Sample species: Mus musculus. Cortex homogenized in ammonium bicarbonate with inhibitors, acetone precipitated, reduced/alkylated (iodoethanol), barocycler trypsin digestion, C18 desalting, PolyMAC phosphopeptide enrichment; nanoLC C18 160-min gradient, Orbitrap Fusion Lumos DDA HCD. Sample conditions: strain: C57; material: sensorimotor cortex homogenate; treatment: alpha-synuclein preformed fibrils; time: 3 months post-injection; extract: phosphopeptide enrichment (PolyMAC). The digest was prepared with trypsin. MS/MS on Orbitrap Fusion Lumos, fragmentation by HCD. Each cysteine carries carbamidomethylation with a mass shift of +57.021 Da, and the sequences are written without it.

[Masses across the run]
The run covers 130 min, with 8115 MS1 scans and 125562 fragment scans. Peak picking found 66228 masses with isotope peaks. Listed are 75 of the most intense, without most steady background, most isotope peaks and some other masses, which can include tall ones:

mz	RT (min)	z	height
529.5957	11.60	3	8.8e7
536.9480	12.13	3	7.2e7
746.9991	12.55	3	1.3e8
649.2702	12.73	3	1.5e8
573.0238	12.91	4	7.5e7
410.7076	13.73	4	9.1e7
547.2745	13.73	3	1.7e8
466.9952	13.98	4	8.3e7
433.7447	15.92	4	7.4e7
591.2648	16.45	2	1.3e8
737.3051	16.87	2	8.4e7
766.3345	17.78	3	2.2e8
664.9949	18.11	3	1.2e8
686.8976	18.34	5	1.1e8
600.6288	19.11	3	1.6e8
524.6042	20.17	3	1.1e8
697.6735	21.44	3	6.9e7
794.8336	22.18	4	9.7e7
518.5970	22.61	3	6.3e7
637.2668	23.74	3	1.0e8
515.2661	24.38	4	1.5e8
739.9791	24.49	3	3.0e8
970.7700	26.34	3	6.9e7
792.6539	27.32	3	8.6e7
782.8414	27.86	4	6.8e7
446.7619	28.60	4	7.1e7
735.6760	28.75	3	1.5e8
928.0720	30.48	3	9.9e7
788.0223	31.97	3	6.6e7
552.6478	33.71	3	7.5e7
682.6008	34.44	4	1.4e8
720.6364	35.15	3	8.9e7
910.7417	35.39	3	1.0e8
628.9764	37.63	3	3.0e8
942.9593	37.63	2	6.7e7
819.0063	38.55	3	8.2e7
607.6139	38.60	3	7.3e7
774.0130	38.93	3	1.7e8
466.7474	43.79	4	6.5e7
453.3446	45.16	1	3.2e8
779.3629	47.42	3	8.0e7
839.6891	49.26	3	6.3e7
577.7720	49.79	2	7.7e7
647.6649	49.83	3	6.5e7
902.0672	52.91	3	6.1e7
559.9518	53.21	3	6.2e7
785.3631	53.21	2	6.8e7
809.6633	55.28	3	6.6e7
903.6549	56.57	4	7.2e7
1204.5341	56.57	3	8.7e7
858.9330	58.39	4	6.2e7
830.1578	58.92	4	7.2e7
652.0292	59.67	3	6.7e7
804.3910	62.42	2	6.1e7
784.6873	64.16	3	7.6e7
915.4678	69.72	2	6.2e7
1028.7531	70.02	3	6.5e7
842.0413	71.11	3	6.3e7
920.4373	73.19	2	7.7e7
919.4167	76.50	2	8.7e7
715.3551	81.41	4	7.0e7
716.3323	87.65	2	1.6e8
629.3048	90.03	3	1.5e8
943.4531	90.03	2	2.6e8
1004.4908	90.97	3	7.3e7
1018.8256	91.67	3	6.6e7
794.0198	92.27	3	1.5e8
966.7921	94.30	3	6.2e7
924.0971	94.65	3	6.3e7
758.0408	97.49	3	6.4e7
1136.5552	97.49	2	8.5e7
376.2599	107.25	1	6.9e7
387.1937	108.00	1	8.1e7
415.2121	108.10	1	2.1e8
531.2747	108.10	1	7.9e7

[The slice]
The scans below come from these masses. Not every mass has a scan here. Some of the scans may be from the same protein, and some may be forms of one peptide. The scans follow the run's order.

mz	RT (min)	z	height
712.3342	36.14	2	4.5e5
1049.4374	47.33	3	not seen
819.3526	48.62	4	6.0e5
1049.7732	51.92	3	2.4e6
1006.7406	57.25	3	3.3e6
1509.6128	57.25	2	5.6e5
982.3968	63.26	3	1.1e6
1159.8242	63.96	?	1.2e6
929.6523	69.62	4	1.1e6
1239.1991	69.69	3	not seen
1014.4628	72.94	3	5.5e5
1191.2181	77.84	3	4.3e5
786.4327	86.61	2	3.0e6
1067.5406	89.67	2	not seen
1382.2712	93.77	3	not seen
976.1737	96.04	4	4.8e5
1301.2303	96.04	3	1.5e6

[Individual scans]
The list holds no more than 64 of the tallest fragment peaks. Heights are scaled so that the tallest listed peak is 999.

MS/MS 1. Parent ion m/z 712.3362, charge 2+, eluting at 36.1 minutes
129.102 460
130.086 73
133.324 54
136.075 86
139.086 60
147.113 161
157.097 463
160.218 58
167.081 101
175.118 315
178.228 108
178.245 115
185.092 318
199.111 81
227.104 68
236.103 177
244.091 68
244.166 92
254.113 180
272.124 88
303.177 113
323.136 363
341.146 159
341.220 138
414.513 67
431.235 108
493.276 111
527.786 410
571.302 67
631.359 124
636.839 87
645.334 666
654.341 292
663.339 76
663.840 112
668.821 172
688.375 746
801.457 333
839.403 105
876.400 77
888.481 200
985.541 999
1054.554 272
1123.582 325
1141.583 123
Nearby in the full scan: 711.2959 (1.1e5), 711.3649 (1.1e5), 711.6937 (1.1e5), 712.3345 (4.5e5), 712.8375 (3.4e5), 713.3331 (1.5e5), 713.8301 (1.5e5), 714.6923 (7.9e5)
Rank 1: SPSS[Phospho]PSLGSLQQR
Probability correct: 0.99
From: CAP-Gly domain-containing linker protein 3 (Clip3, B9EHT4)
Assignments: y9+ = 985.541, y6+ = 688.375, a2+ = 157.097, y10-H3PO4++ = 527.786, y7+ = 801.457, b2+ = 185.092, y1+ = 175.118, y10-H3PO4+ = 1054.554, y8+ = 888.481, b3-H2O+ = 254.113, y12++ = 668.821, b4-H3PO4+ = 341.146, y5+ = 631.359, y11-H3PO4+ = 1141.583, y2+ = 303.177, p-H3PO4++ M+1 = 663.840, y9++ = 493.276, y3+ = 431.235, b2-H2O+ = 167.081, b3+ = 272.124, p-H3PO4++ = 663.339, y11-H3PO4++ = 571.302

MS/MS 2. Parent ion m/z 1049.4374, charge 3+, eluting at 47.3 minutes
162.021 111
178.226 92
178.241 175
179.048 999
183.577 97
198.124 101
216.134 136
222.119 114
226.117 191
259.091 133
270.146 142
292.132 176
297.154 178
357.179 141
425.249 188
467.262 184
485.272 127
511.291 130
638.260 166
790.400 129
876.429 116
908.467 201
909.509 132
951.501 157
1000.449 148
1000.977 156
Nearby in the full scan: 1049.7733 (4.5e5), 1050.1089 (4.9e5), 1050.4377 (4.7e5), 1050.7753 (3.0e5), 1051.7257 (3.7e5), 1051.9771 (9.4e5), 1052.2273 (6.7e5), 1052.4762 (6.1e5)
Rank 1: KSPATPQAKPDGAAGMAAEEEEDEYS[Phospho]GGLC
Probability correct: 0.55
From: Gamma-soluble NSF attachment protein (Napg, Q9CWZ7), if the peptide is right
Assignments: y1+ = 179.048, internal PQ = 226.117, internal PQAK = 425.249, b5-H2O+ = 467.262, internal PQA = 297.154, y2+ = 292.132, y6-H3PO4+ = 638.260, internal PAT = 270.146, internal SPAT = 357.179, b2+ = 216.134, internal EE = 259.091, b9+ = 909.509, b17++ = 790.400, b5+ = 485.272, b2-H2O+ = 198.124

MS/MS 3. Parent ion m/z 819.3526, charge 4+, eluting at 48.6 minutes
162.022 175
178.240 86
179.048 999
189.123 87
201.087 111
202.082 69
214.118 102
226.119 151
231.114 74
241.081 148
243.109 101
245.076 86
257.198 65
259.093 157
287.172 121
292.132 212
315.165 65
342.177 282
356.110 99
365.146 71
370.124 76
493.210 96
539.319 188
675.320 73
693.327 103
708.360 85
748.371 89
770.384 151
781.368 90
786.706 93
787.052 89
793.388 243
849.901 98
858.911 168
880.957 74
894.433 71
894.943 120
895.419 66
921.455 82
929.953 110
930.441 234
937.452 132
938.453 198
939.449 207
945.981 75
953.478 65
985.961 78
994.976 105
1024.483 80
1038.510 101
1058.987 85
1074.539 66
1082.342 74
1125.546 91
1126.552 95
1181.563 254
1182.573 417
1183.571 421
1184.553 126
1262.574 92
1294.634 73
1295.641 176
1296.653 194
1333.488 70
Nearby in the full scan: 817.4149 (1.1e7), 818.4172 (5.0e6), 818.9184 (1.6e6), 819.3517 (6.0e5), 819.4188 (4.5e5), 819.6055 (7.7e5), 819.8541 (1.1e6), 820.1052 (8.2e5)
Rank 1: KKS[Phospho]PATPQAKPDGAAGMAAEEEEDEYSGGLC
Probability correct: 0.80
Not ruled out: KKSPAT[Phospho]PQAKPDGAAGMAAEEEEDEYSGGLC (prob. 0.10)
The site of the modification is ambiguous.
From: Gamma-soluble NSF attachment protein (Napg, Q9CWZ7)
Assignments for the leading candidate: y1+ = 179.048, b16++ = 793.388, y2+ = 292.132, b17++ = 858.911, b19++ = 929.953, b6+ = 693.327, b17-H2O++ = 849.901, y5+ = 493.210, b21++ = 1058.987, b20-NH3++ = 985.961, b19-H3PO4++ = 880.957, b6-H2O+ = 675.320, internal YSGG = 365.146, b18++ = 894.433, internal SGG = 202.082, b22-H3PO4++ = 1074.539, b2+ = 257.198, internal SGGL = 315.165

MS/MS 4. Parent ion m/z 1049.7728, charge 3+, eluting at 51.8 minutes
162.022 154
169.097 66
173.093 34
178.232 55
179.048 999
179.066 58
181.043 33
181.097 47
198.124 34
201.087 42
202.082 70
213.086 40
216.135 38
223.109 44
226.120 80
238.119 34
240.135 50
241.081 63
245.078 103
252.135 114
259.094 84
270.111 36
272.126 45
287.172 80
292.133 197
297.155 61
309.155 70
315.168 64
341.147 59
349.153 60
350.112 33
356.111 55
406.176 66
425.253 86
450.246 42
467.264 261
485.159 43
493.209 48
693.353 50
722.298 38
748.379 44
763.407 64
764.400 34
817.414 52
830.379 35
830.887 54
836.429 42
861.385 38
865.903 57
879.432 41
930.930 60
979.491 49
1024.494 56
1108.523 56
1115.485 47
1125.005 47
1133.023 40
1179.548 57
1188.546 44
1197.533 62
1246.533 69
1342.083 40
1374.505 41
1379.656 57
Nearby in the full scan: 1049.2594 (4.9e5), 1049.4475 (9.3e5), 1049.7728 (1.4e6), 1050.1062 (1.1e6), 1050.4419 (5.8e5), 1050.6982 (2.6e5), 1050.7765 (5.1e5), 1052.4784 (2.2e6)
Rank 1: KSPAT[Phospho]PQAKPDGAAGMAAEEEEDEYSGGLC at M+1
Probability correct: 0.80
Not ruled out: KS[Phospho]PATPQAKPDGAAGMAAEEEEDEYSGGLC at M+1 (prob. 0.10)
The site of the modification is ambiguous.
From: Gamma-soluble NSF attachment protein (Napg, Q9CWZ7)
Assignments for the leading candidate: y1+ = 179.048, b5-H3PO4+ = 467.264, y2+ = 292.133, internal ED = 245.078, internal PQAK = 425.253, internal EE = 259.094, internal PQ = 226.120, internal SGG = 202.082, y4+ = 406.176, internal PA = 169.097, internal SGGL = 315.168, b8-H3PO4+ = 763.407, internal EE-H2O = 241.081, internal PQA = 297.155, y3+ = 349.153, internal PDGA = 341.147, b18++ = 865.903, b17++ M+1 = 830.887, y5+ = 493.209, b22-NH3++ = 1115.485, internal AAE = 272.126, internal AE = 201.087, internal PD = 213.086, b8+ = 861.385, b2+ = 216.135, internal PDG = 270.111, b17++ = 830.379, internal AE-CO = 173.093, b2-H2O+ = 198.124, internal PAT[Phospho] = 350.112

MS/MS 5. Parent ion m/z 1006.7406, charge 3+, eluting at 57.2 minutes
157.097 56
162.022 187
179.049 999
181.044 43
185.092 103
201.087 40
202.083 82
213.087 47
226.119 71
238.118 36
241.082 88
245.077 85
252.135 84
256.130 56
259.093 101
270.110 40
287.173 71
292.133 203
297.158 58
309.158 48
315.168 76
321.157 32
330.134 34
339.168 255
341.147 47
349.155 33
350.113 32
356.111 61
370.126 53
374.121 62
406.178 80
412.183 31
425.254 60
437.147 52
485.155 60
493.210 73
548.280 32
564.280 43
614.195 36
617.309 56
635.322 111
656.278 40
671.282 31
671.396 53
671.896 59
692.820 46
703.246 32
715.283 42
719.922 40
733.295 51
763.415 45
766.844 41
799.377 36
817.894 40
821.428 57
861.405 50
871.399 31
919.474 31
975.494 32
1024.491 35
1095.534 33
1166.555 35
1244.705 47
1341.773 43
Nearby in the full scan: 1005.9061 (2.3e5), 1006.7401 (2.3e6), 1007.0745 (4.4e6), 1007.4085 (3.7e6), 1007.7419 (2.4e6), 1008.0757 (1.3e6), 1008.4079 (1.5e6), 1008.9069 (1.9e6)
Rank 1: SPAT[Phospho]PQAKPDGAAGMAAEEEEDEYSGGLC
Probability correct: 0.85
Not ruled out: S[Phospho]PATPQAKPDGAAGMAAEEEEDEYSGGLC (prob. 0.05)
The site of the modification is ambiguous.
From: Gamma-soluble NSF attachment protein (Napg, Q9CWZ7)
Assignments for the leading candidate: y1+ = 179.049, b4-H3PO4+ = 339.168, y2+ = 292.133, b7-H3PO4+ = 635.322, b2+ = 185.092, internal EE = 259.093, internal EE-H2O = 241.082, internal ED = 245.077, internal SGG = 202.083, y4+ = 406.178, internal SGGL = 315.168, y5+ = 493.210, internal PQ = 226.119, internal EED = 374.121, internal EED-H2O = 356.111, internal PQAK = 425.254, internal PQA = 297.158, b3+ = 256.130, a2+ = 157.097, b4+ = 437.147, b7+ = 733.295, internal PD = 213.087, internal PDGA = 341.147, b8-H3PO4+ = 763.415, b6-H3PO4+ = 564.280, b7-H2O+ = 715.283, internal AE = 201.087, y6+ = 656.278, internal PDG = 270.110, b3-H2O+ = 238.118, internal AEE = 330.134, y3+ = 349.155, b10-H3PO4+ = 975.494, internal PAT[Phospho] = 350.113, internal PDGAA = 412.183

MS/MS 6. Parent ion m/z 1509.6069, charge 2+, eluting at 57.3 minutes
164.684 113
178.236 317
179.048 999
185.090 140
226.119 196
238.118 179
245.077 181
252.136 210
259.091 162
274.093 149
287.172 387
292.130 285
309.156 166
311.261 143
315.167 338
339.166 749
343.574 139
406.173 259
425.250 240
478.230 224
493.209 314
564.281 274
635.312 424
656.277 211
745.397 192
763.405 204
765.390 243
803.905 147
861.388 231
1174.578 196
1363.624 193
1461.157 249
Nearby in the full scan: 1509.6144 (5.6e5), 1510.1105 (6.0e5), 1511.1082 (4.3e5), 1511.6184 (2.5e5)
The same neutral mass as scan 5, in a different charge state and at about the same time. A modification may sit on another residue here, which would move the fragments between the two sites. Shared peaks include that scan's y1+, y2+, y4+, y5+ and y6+.
Rank 1: S[Phospho]PATPQAKPDGAAGMAAEEEEDEYSGGLC
Probability correct: 0.55
Not ruled out: SPAT[Phospho]PQAKPDGAAGMAAEEEEDEYSGGLC (prob. 0.35)
The site of the modification is ambiguous.
From: Gamma-soluble NSF attachment protein (Napg, Q9CWZ7)
Assignments for the leading candidate: y1+ = 179.048, b4-H3PO4+ = 339.166, b7-H3PO4+ = 635.312, internal SGGL = 315.167, y5+ = 493.209, y2+ = 292.130, b6-H3PO4+ = 564.281, y4+ = 406.173, internal PQAK = 425.250, b8+ = 861.388, y6+ = 656.277, b8-H3PO4+ = 763.405, b13-H3PO4+ = 1174.578, internal PQ = 226.119, internal ED = 245.077, b3-H3PO4+ = 238.118, internal EE = 259.091

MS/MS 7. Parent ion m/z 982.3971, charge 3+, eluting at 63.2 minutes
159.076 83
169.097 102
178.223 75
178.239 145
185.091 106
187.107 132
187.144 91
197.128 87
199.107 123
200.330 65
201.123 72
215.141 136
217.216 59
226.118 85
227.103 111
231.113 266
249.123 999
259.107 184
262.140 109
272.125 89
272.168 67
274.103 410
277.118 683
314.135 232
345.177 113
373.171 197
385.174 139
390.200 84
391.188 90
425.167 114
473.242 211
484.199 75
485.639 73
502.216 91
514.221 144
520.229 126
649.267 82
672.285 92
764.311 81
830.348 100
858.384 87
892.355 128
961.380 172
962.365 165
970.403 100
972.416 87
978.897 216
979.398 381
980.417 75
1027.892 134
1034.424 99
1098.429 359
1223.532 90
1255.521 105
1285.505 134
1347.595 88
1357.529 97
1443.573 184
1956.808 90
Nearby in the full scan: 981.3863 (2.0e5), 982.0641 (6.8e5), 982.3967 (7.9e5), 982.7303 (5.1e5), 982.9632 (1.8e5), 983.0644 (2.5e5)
Rank 1: EFITGDVEPTDAESAWHS[Phospho]ENEEEDK at M+1
Probability correct: 0.60
Not ruled out: EFITGDVEPTDAES[Phospho]AWHSENEEEDK at M+1 (prob. 0.15); EFITGDVEPT[Phospho]DAESAWHSENEEEDK at M+1 (prob. 0.10)
The site of the modification is ambiguous.
From: Nucleosome assembly protein 1-like 4 (Nap1l4, Q78ZA7)
Assignments for the leading candidate: a2+ = 249.123, b2+ = 277.118, internal TGD = 274.103, y9-H3PO4+ = 1098.429, internal PTD = 314.135, b4-H2O+ = 473.242, y3-H2O+ = 373.171, b2-H2O+ = 259.107, y8-H3PO4+ = 961.380, internal PTDA = 385.174, y7+ = 892.355, y4+ = 520.229, y2+ = 262.140, y4-H2O+ = 502.216, y3+ = 391.188, internal GDV = 272.125, b3+ = 390.200, y5+ = 649.267

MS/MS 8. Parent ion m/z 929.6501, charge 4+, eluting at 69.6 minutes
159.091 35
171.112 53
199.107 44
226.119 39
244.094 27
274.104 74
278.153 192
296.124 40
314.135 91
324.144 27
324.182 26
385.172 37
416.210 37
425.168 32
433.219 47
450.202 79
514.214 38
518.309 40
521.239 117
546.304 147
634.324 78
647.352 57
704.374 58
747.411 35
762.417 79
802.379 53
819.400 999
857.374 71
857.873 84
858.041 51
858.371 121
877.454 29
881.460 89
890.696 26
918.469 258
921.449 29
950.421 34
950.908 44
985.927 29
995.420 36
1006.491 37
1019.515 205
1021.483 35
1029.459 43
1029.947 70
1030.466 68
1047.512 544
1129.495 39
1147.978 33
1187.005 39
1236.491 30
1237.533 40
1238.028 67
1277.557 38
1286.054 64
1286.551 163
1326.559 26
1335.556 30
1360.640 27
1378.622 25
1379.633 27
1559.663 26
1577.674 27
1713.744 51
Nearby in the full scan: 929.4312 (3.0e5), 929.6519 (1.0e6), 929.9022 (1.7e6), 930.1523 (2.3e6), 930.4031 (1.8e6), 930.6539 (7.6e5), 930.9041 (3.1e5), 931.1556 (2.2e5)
Rank 1: REFITGDVEPTDAESAWHS[Phospho]ENEEEDKLAGDMK
Probability correct: 0.98
From: Nucleosome assembly protein 1-like 4 (Nap1l4, Q78ZA7)
Assignments: b7+ = 819.400, b9+ = 1047.512, b8+ = 918.469, a9+ = 1019.515, y2+ = 278.153, y23-H3PO4++ M+1 = 1286.551, b4+ = 546.304, y15-H3PO4++ M+2 = 858.371, y5+ = 521.239, internal PTD = 314.135, y15-H3PO4++ M+1 = 857.873, y4+ = 450.202, y7+ = 762.417, y6+ = 634.324, internal TGD = 274.104, y15-H3PO4++ = 857.374, y22-H3PO4++ M+1 = 1238.028, y23-H3PO4++ = 1286.054, b6+ = 704.374, b5+ = 647.352, b7-NH3+ = 802.379, internal PT-CO = 171.112, y15-H3PO4+ = 1713.744, b3+ = 433.219, internal PT = 199.107, y22-H3PO4++ = 1237.533, a4+ = 518.309, internal PTD-H2O = 296.124, y21-H3PO4++ = 1187.005, y20-H3PO4++ = 1129.495, internal PTDAE = 514.214, y9+ = 1006.491, internal PTDA = 385.172, immonium W = 159.091, y16-H3PO4++ = 950.421, y8+ = 877.454, y17-H3PO4++ = 985.927, internal WH = 324.144, y12+ M+1 = 1379.633, internal EN = 244.094, b12+ = 1360.640, b5++ = 324.182, y12+ = 1378.622

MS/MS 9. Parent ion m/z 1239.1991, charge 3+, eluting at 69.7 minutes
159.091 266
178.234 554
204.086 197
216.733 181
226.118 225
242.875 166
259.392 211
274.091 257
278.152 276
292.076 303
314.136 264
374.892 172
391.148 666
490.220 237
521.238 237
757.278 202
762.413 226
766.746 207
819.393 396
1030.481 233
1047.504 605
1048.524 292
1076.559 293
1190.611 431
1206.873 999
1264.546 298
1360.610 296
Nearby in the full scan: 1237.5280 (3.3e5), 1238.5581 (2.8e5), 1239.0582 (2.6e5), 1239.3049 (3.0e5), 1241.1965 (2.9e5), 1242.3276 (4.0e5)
Rank 1: REFITGDVEPTDAESAWHS[Phospho]ENEEEDKLAGDMK
Probability correct: 0.30
Not ruled out: REFITGDVEPTDAES[Phospho]AWHSENEEEDKLAGDMK (prob. 0.25)
The site of the modification is ambiguous.
From: Nucleosome assembly protein 1-like 4 (Nap1l4, Q78ZA7), if the peptide is right
Assignments for the leading candidate: b9+ = 1047.504, b7+ = 819.393, y12-H2O+ = 1360.610, y2+ = 278.152, immonium W = 159.091, y5+ = 521.238, b9-NH3+ = 1030.481, y7+ = 762.413

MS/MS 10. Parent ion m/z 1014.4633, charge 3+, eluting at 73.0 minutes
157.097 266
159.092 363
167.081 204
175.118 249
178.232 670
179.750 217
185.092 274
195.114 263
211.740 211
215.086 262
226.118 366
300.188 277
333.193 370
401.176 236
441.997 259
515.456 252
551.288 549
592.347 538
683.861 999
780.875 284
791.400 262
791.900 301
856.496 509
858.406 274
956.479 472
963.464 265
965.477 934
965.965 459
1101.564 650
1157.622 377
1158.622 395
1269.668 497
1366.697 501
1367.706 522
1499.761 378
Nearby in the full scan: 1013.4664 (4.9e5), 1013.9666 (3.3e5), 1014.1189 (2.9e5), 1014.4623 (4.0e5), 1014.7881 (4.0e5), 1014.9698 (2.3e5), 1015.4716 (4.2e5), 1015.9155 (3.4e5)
Rank 1: MPTFES[Phospho]EETKDVEAPPAPQNSQLTWK at M+1
Probability correct: 0.30
Not ruled out: MPT[Phospho]FESEETKDVEAPPAPQNSQLTWK at M+1 (prob. 0.20); MPTFESEET[Phospho]KDVEAPPAPQNSQLTWK at M+1 (prob. 0.10)
The site of the modification is ambiguous.
From: Striatin-3 (Strn3, Q9ERG2), if the peptide is right
Assignments for the leading candidate: y12++ = 683.861, y9+ = 1101.564, y9++ = 551.288, y12+ M+1 = 1367.706, y12+ = 1366.697, y11+ = 1269.668, y2+ = 333.193, immonium W = 159.092

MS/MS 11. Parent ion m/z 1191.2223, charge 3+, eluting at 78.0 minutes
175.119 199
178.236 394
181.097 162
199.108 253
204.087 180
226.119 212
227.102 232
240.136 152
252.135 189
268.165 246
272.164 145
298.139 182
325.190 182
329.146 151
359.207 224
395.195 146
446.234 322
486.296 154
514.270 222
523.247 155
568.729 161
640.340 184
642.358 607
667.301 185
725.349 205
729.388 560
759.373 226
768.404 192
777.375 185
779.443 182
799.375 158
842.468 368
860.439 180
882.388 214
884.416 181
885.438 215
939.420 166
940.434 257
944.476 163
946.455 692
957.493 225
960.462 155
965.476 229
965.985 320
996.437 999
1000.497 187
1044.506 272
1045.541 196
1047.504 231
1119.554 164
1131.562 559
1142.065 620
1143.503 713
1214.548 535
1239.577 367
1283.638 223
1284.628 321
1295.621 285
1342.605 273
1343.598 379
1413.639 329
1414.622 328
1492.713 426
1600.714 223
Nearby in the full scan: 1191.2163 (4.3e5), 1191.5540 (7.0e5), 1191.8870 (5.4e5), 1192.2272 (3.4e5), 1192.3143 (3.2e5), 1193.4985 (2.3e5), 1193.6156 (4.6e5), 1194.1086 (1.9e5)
Rank 1: SLAPES[Phospho]VQTTPPAPSAQQTWAQAFGGSQGSSSSSR at M+1
Probability correct: 0.40
Not ruled out: SLAPESVQTT[Phospho]PPAPSAQQTWAQAFGGSQGSSSSSR at M+1 (prob. 0.25); S[Phospho]LAPESVQTTPPAPSAQQTWAQAFGGSQGSSSSSR at M+1 (prob. 0.10); SLAPESVQT[Phospho]TPPAPSAQQTWAQAFGGSQGSSSSSR at M+1 (prob. 0.10)
The site of the modification is ambiguous.
From: MKIAA4127 protein (Bltp3a, Q570Z6)
Assignments for the leading candidate: y11+ = 996.437, y12+ = 1143.503, y13+ = 1214.548, y14+ M+1 = 1343.598, y15+ = 1413.639, y14+ = 1342.605, y9+ = 882.388, y1+ = 175.119, y7+ = 667.301, internal APE = 298.139, y10+ = 939.420, y5+ = 523.247, b3+ = 272.164
Apparently also in the isolation window: SSPGLYTAPVQDS[Phospho]LQPTAVSPTYSSDISPVSPSR, 3+, precursor 1191.23. Ions: b4+ = 329.146, y3+ = 359.207, y4+ = 446.234, y6+ = 642.358, y7+ = 729.388, b8+ = 777.375, y11+ = 1131.562

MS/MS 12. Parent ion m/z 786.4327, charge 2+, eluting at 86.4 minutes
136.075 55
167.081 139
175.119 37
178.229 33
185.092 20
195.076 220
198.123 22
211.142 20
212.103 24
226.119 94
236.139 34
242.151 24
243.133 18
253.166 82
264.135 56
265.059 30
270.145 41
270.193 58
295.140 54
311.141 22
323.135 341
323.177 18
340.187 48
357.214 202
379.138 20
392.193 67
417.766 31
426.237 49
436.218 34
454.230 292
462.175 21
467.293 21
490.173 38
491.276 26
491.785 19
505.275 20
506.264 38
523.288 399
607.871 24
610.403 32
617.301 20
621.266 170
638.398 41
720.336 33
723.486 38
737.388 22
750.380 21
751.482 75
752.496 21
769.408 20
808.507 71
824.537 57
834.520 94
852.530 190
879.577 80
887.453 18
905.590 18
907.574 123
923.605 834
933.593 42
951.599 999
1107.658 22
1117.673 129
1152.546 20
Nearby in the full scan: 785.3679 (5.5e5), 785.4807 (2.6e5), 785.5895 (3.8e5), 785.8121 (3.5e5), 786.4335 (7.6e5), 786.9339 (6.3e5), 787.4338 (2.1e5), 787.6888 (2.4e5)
Rank 1: IRPTGLLTVPS[Phospho]PQI
Probability correct: 0.99
From: TBC domain-containing protein kinase-like protein (Tbck, Q8BM85)
Assignments: b9+ = 951.599, a9+ = 923.605, y5-H3PO4+ = 523.288, y3+ = 357.214, b8+ = 852.530, y5+ = 621.266, b11-H3PO4+ = 1117.673, b8-H2O+ = 834.520, internal PQ = 226.119, b2-NH3+ = 253.166, b7+ = 751.482, b2+ = 270.193, a8+ = 824.537, y4-H3PO4+ = 426.237, y3-NH3+ = 340.187, b9-H2O+ = 933.593, b6+ = 638.398, a7+ = 723.486, internal PS[Phospho]PQ = 490.173, y6+ = 720.336, a6+ = 610.403, b8-H2O++ = 417.766, internal PS[Phospho] = 265.059, b12-H3PO4++ = 607.871, y2-H2O+ = 242.151, internal PQ-CO = 198.123, b9-H2O++ = 467.293, y2-NH3+ = 243.133

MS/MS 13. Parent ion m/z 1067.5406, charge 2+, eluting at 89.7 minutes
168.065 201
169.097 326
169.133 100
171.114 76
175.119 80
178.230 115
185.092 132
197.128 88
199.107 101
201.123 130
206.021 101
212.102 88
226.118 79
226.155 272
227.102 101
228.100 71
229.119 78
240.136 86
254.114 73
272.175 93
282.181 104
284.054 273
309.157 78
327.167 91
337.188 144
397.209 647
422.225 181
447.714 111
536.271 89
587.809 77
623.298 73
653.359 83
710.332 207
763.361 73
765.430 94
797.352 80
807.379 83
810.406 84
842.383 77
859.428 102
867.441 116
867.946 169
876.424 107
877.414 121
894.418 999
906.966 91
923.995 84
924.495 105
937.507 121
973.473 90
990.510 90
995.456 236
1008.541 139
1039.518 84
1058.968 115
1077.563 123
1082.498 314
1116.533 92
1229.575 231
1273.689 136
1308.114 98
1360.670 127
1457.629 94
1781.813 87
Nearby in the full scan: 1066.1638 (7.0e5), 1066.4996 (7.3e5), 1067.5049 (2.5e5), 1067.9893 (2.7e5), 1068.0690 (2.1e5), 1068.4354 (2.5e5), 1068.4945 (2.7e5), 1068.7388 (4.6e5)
Rank 1: VSKAVDAPPSSVTSTPRT[Phospho]PR at M+1
Probability correct: 0.25
Not ruled out: VSKAVDAPPSSVTST[Phospho]PRTPR at M+1 (prob. 0.15); VS[Phospho]KAVDAPPSSVTSTPRTPR at M+1 (prob. 0.10); VSKAVDAPPSSVTS[Phospho]TPRTPR at M+1 (prob. 0.05)
The site of the modification is ambiguous.
From: CAP-Gly domain-containing linker protein 3 (Clip3, B9EHT4), if the peptide is right
Assignments for the leading candidate: y7+ = 894.418, b2-H2O+ = 169.097, y8+ = 995.456, y7-H2O+ = 876.424, y2+ = 272.175, b7-H2O+ = 653.359, y6+ = 807.379, y1+ = 175.119

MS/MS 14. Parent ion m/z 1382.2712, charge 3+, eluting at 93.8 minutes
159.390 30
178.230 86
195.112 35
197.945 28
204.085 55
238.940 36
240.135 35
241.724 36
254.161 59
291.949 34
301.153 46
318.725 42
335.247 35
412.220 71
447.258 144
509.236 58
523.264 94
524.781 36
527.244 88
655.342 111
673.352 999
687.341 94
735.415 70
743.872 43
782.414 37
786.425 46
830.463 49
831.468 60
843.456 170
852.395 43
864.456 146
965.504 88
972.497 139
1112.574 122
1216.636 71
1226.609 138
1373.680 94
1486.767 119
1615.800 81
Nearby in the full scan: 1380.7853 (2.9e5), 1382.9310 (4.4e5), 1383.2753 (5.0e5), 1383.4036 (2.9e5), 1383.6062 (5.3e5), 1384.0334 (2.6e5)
Rank 1: RPPGDVLETFNFLENADDS[Phospho]DEEENDMIEGIPEGKDK
Probability correct: 0.90
From: Striatin-3 (Strn3, Q9ERG2)
Assignments: y6+ = 673.352, y8+ = 843.456, b8+ = 864.456, y4+ = 447.258, y9+ = 972.497, b11+ = 1226.609, b10+ = 1112.574, b13+ = 1486.767, y6-H2O+ = 655.342, b12+ = 1373.680, b5+ = 523.264, b12++ = 687.341, internal PEGKD = 527.244, b9+ = 965.504, b14+ = 1615.800, y11+ = 1216.636, internal PEGK = 412.220, b7+ = 735.415, b2+ = 254.161, y7+ = 786.425, y15++ = 852.395, internal PP = 195.112

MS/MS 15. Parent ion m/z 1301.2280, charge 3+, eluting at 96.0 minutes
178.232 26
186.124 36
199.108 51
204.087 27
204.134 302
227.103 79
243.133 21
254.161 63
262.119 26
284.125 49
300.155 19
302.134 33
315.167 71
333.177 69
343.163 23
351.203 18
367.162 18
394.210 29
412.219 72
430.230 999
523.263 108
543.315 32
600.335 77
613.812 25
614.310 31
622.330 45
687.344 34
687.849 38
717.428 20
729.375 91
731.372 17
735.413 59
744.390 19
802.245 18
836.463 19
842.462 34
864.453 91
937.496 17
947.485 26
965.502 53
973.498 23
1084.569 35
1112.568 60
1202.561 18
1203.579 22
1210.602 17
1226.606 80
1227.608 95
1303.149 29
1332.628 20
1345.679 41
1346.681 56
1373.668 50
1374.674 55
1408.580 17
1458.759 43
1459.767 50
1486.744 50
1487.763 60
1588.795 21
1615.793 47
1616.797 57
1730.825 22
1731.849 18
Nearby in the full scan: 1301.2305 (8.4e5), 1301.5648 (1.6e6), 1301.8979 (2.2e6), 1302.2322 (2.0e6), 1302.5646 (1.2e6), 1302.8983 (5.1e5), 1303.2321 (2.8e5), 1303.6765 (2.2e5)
Against scan 14, this peptide measures about 243.13 Da lighter. The peaks in common include scan 14's b8+, b9+, b10+, b11+, b12+, b12++, b13+ and b14+. Moved by the same mass: that scan's y4+ to 204.134 (y2+ here), y6+ to 430.230 (y4+ here), y8+ to 600.335 (y6+ here), y9+ to 729.375 (y7+ here), y11+ to 973.498 (y9+ here).
Rank 1: RPPGDVLETFNFLENADDS[Phospho]DEEENDMIEGIPEGK
Probability correct: 0.99
From: Striatin-3 (Strn3, Q9ERG2)
Assignments: y4+ = 430.230, y2+ = 204.134, b5+ = 523.263, b11+ M+1 = 1227.608, b8+ = 864.453, y7+ = 729.375, b11+ = 1226.606, internal PE = 227.103, y6+ = 600.335, y4-H2O+ = 412.219, y3-H2O+ = 315.167, y3+ = 333.177, b2+ = 254.161, b10+ = 1112.568, b7+ = 735.413, b14+ M+1 = 1616.797, a12+ M+1 = 1346.681, b12+ M+1 = 1374.674, b9+ = 965.502, internal PE-CO = 199.108, b13+ = 1486.744, b12+ = 1373.668, internal PEG = 284.125, b14+ = 1615.793, b6+ = 622.330, a12+ = 1345.679, b12++ M+1 = 687.849, y2-H2O+ = 186.124, a10+ = 1084.569, b12++ = 687.344, y8+ = 842.462, y5+ = 543.315, b11++ M+1 = 614.310, internal FN = 262.119, b9-H2O+ = 947.485, b11++ = 613.812, y9+ = 973.498, internal LE = 243.133, a8+ = 836.463, internal IEG = 300.155, internal PPGD = 367.162, y11+ = 1202.561

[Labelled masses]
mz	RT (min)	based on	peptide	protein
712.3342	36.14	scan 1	SPSS[Phospho]PSLGSLQQR	Clip3
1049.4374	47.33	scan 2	KSPATPQAKPDGAAGMAAEEEEDEYS[Phospho]GGLC (uncertain)	Napg, if the peptide is right
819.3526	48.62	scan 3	KKS[Phospho]PATPQAKPDGAAGMAAEEEEDEYSGGLC (site uncertain)	Napg
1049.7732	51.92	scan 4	KSPAT[Phospho]PQAKPDGAAGMAAEEEEDEYSGGLC at M+1 (site uncertain)	Napg
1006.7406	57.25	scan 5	SPAT[Phospho]PQAKPDGAAGMAAEEEEDEYSGGLC (site uncertain)	Napg
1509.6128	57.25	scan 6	S[Phospho]PATPQAKPDGAAGMAAEEEEDEYSGGLC (site uncertain)	Napg
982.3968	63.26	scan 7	EFITGDVEPTDAESAWHS[Phospho]ENEEEDK at M+1 (site uncertain)	Nap1l4
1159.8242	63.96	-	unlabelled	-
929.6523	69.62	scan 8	REFITGDVEPTDAESAWHS[Phospho]ENEEEDKLAGDMK	Nap1l4
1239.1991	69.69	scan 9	REFITGDVEPTDAESAWHS[Phospho]ENEEEDKLAGDMK (only a guess)	Nap1l4, if the peptide is right
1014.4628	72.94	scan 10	MPTFES[Phospho]EETKDVEAPPAPQNSQLTWK at M+1 (only a guess)	Strn3, if the peptide is right
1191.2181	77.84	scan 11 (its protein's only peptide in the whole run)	SLAPES[Phospho]VQTTPPAPSAQQTWAQAFGGSQGSSSSSR at M+1 (site uncertain)	Bltp3a (rests on one peptide)
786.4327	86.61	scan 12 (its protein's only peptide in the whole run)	IRPTGLLTVPS[Phospho]PQI	Tbck (rests on one peptide)
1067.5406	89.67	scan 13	VSKAVDAPPSSVTSTPRT[Phospho]PR at M+1 (only a guess)	Clip3, if the peptide is right
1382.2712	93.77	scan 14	RPPGDVLETFNFLENADDS[Phospho]DEEENDMIEGIPEGKDK	Strn3
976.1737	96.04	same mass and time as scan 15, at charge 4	RPPGDVLETFNFLENADDS[Phospho]DEEENDMIEGIPEGK	Strn3
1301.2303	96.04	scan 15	RPPGDVLETFNFLENADDS[Phospho]DEEENDMIEGIPEGK	Strn3

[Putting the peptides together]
- Scans 3, 4, 5 and 6: 3 peptides of Gamma-soluble NSF attachment protein (Napg, Q9CWZ7). These scans cover residues 282-312 of its 312 residues. Scan 2 may belong here too.
- Scans 7 and 8: 2 peptides of Nucleosome assembly protein 1-like 4 (Nap1l4, Q78ZA7). These scans cover residues 107-138 of its 375 residues. Scan 9 may belong here too.
- Scans 14 and 15: 2 peptides of Striatin-3 (Strn3, Q9ERG2). These scans cover residues 239-274 of its 796 residues. Scan 10 may belong here too.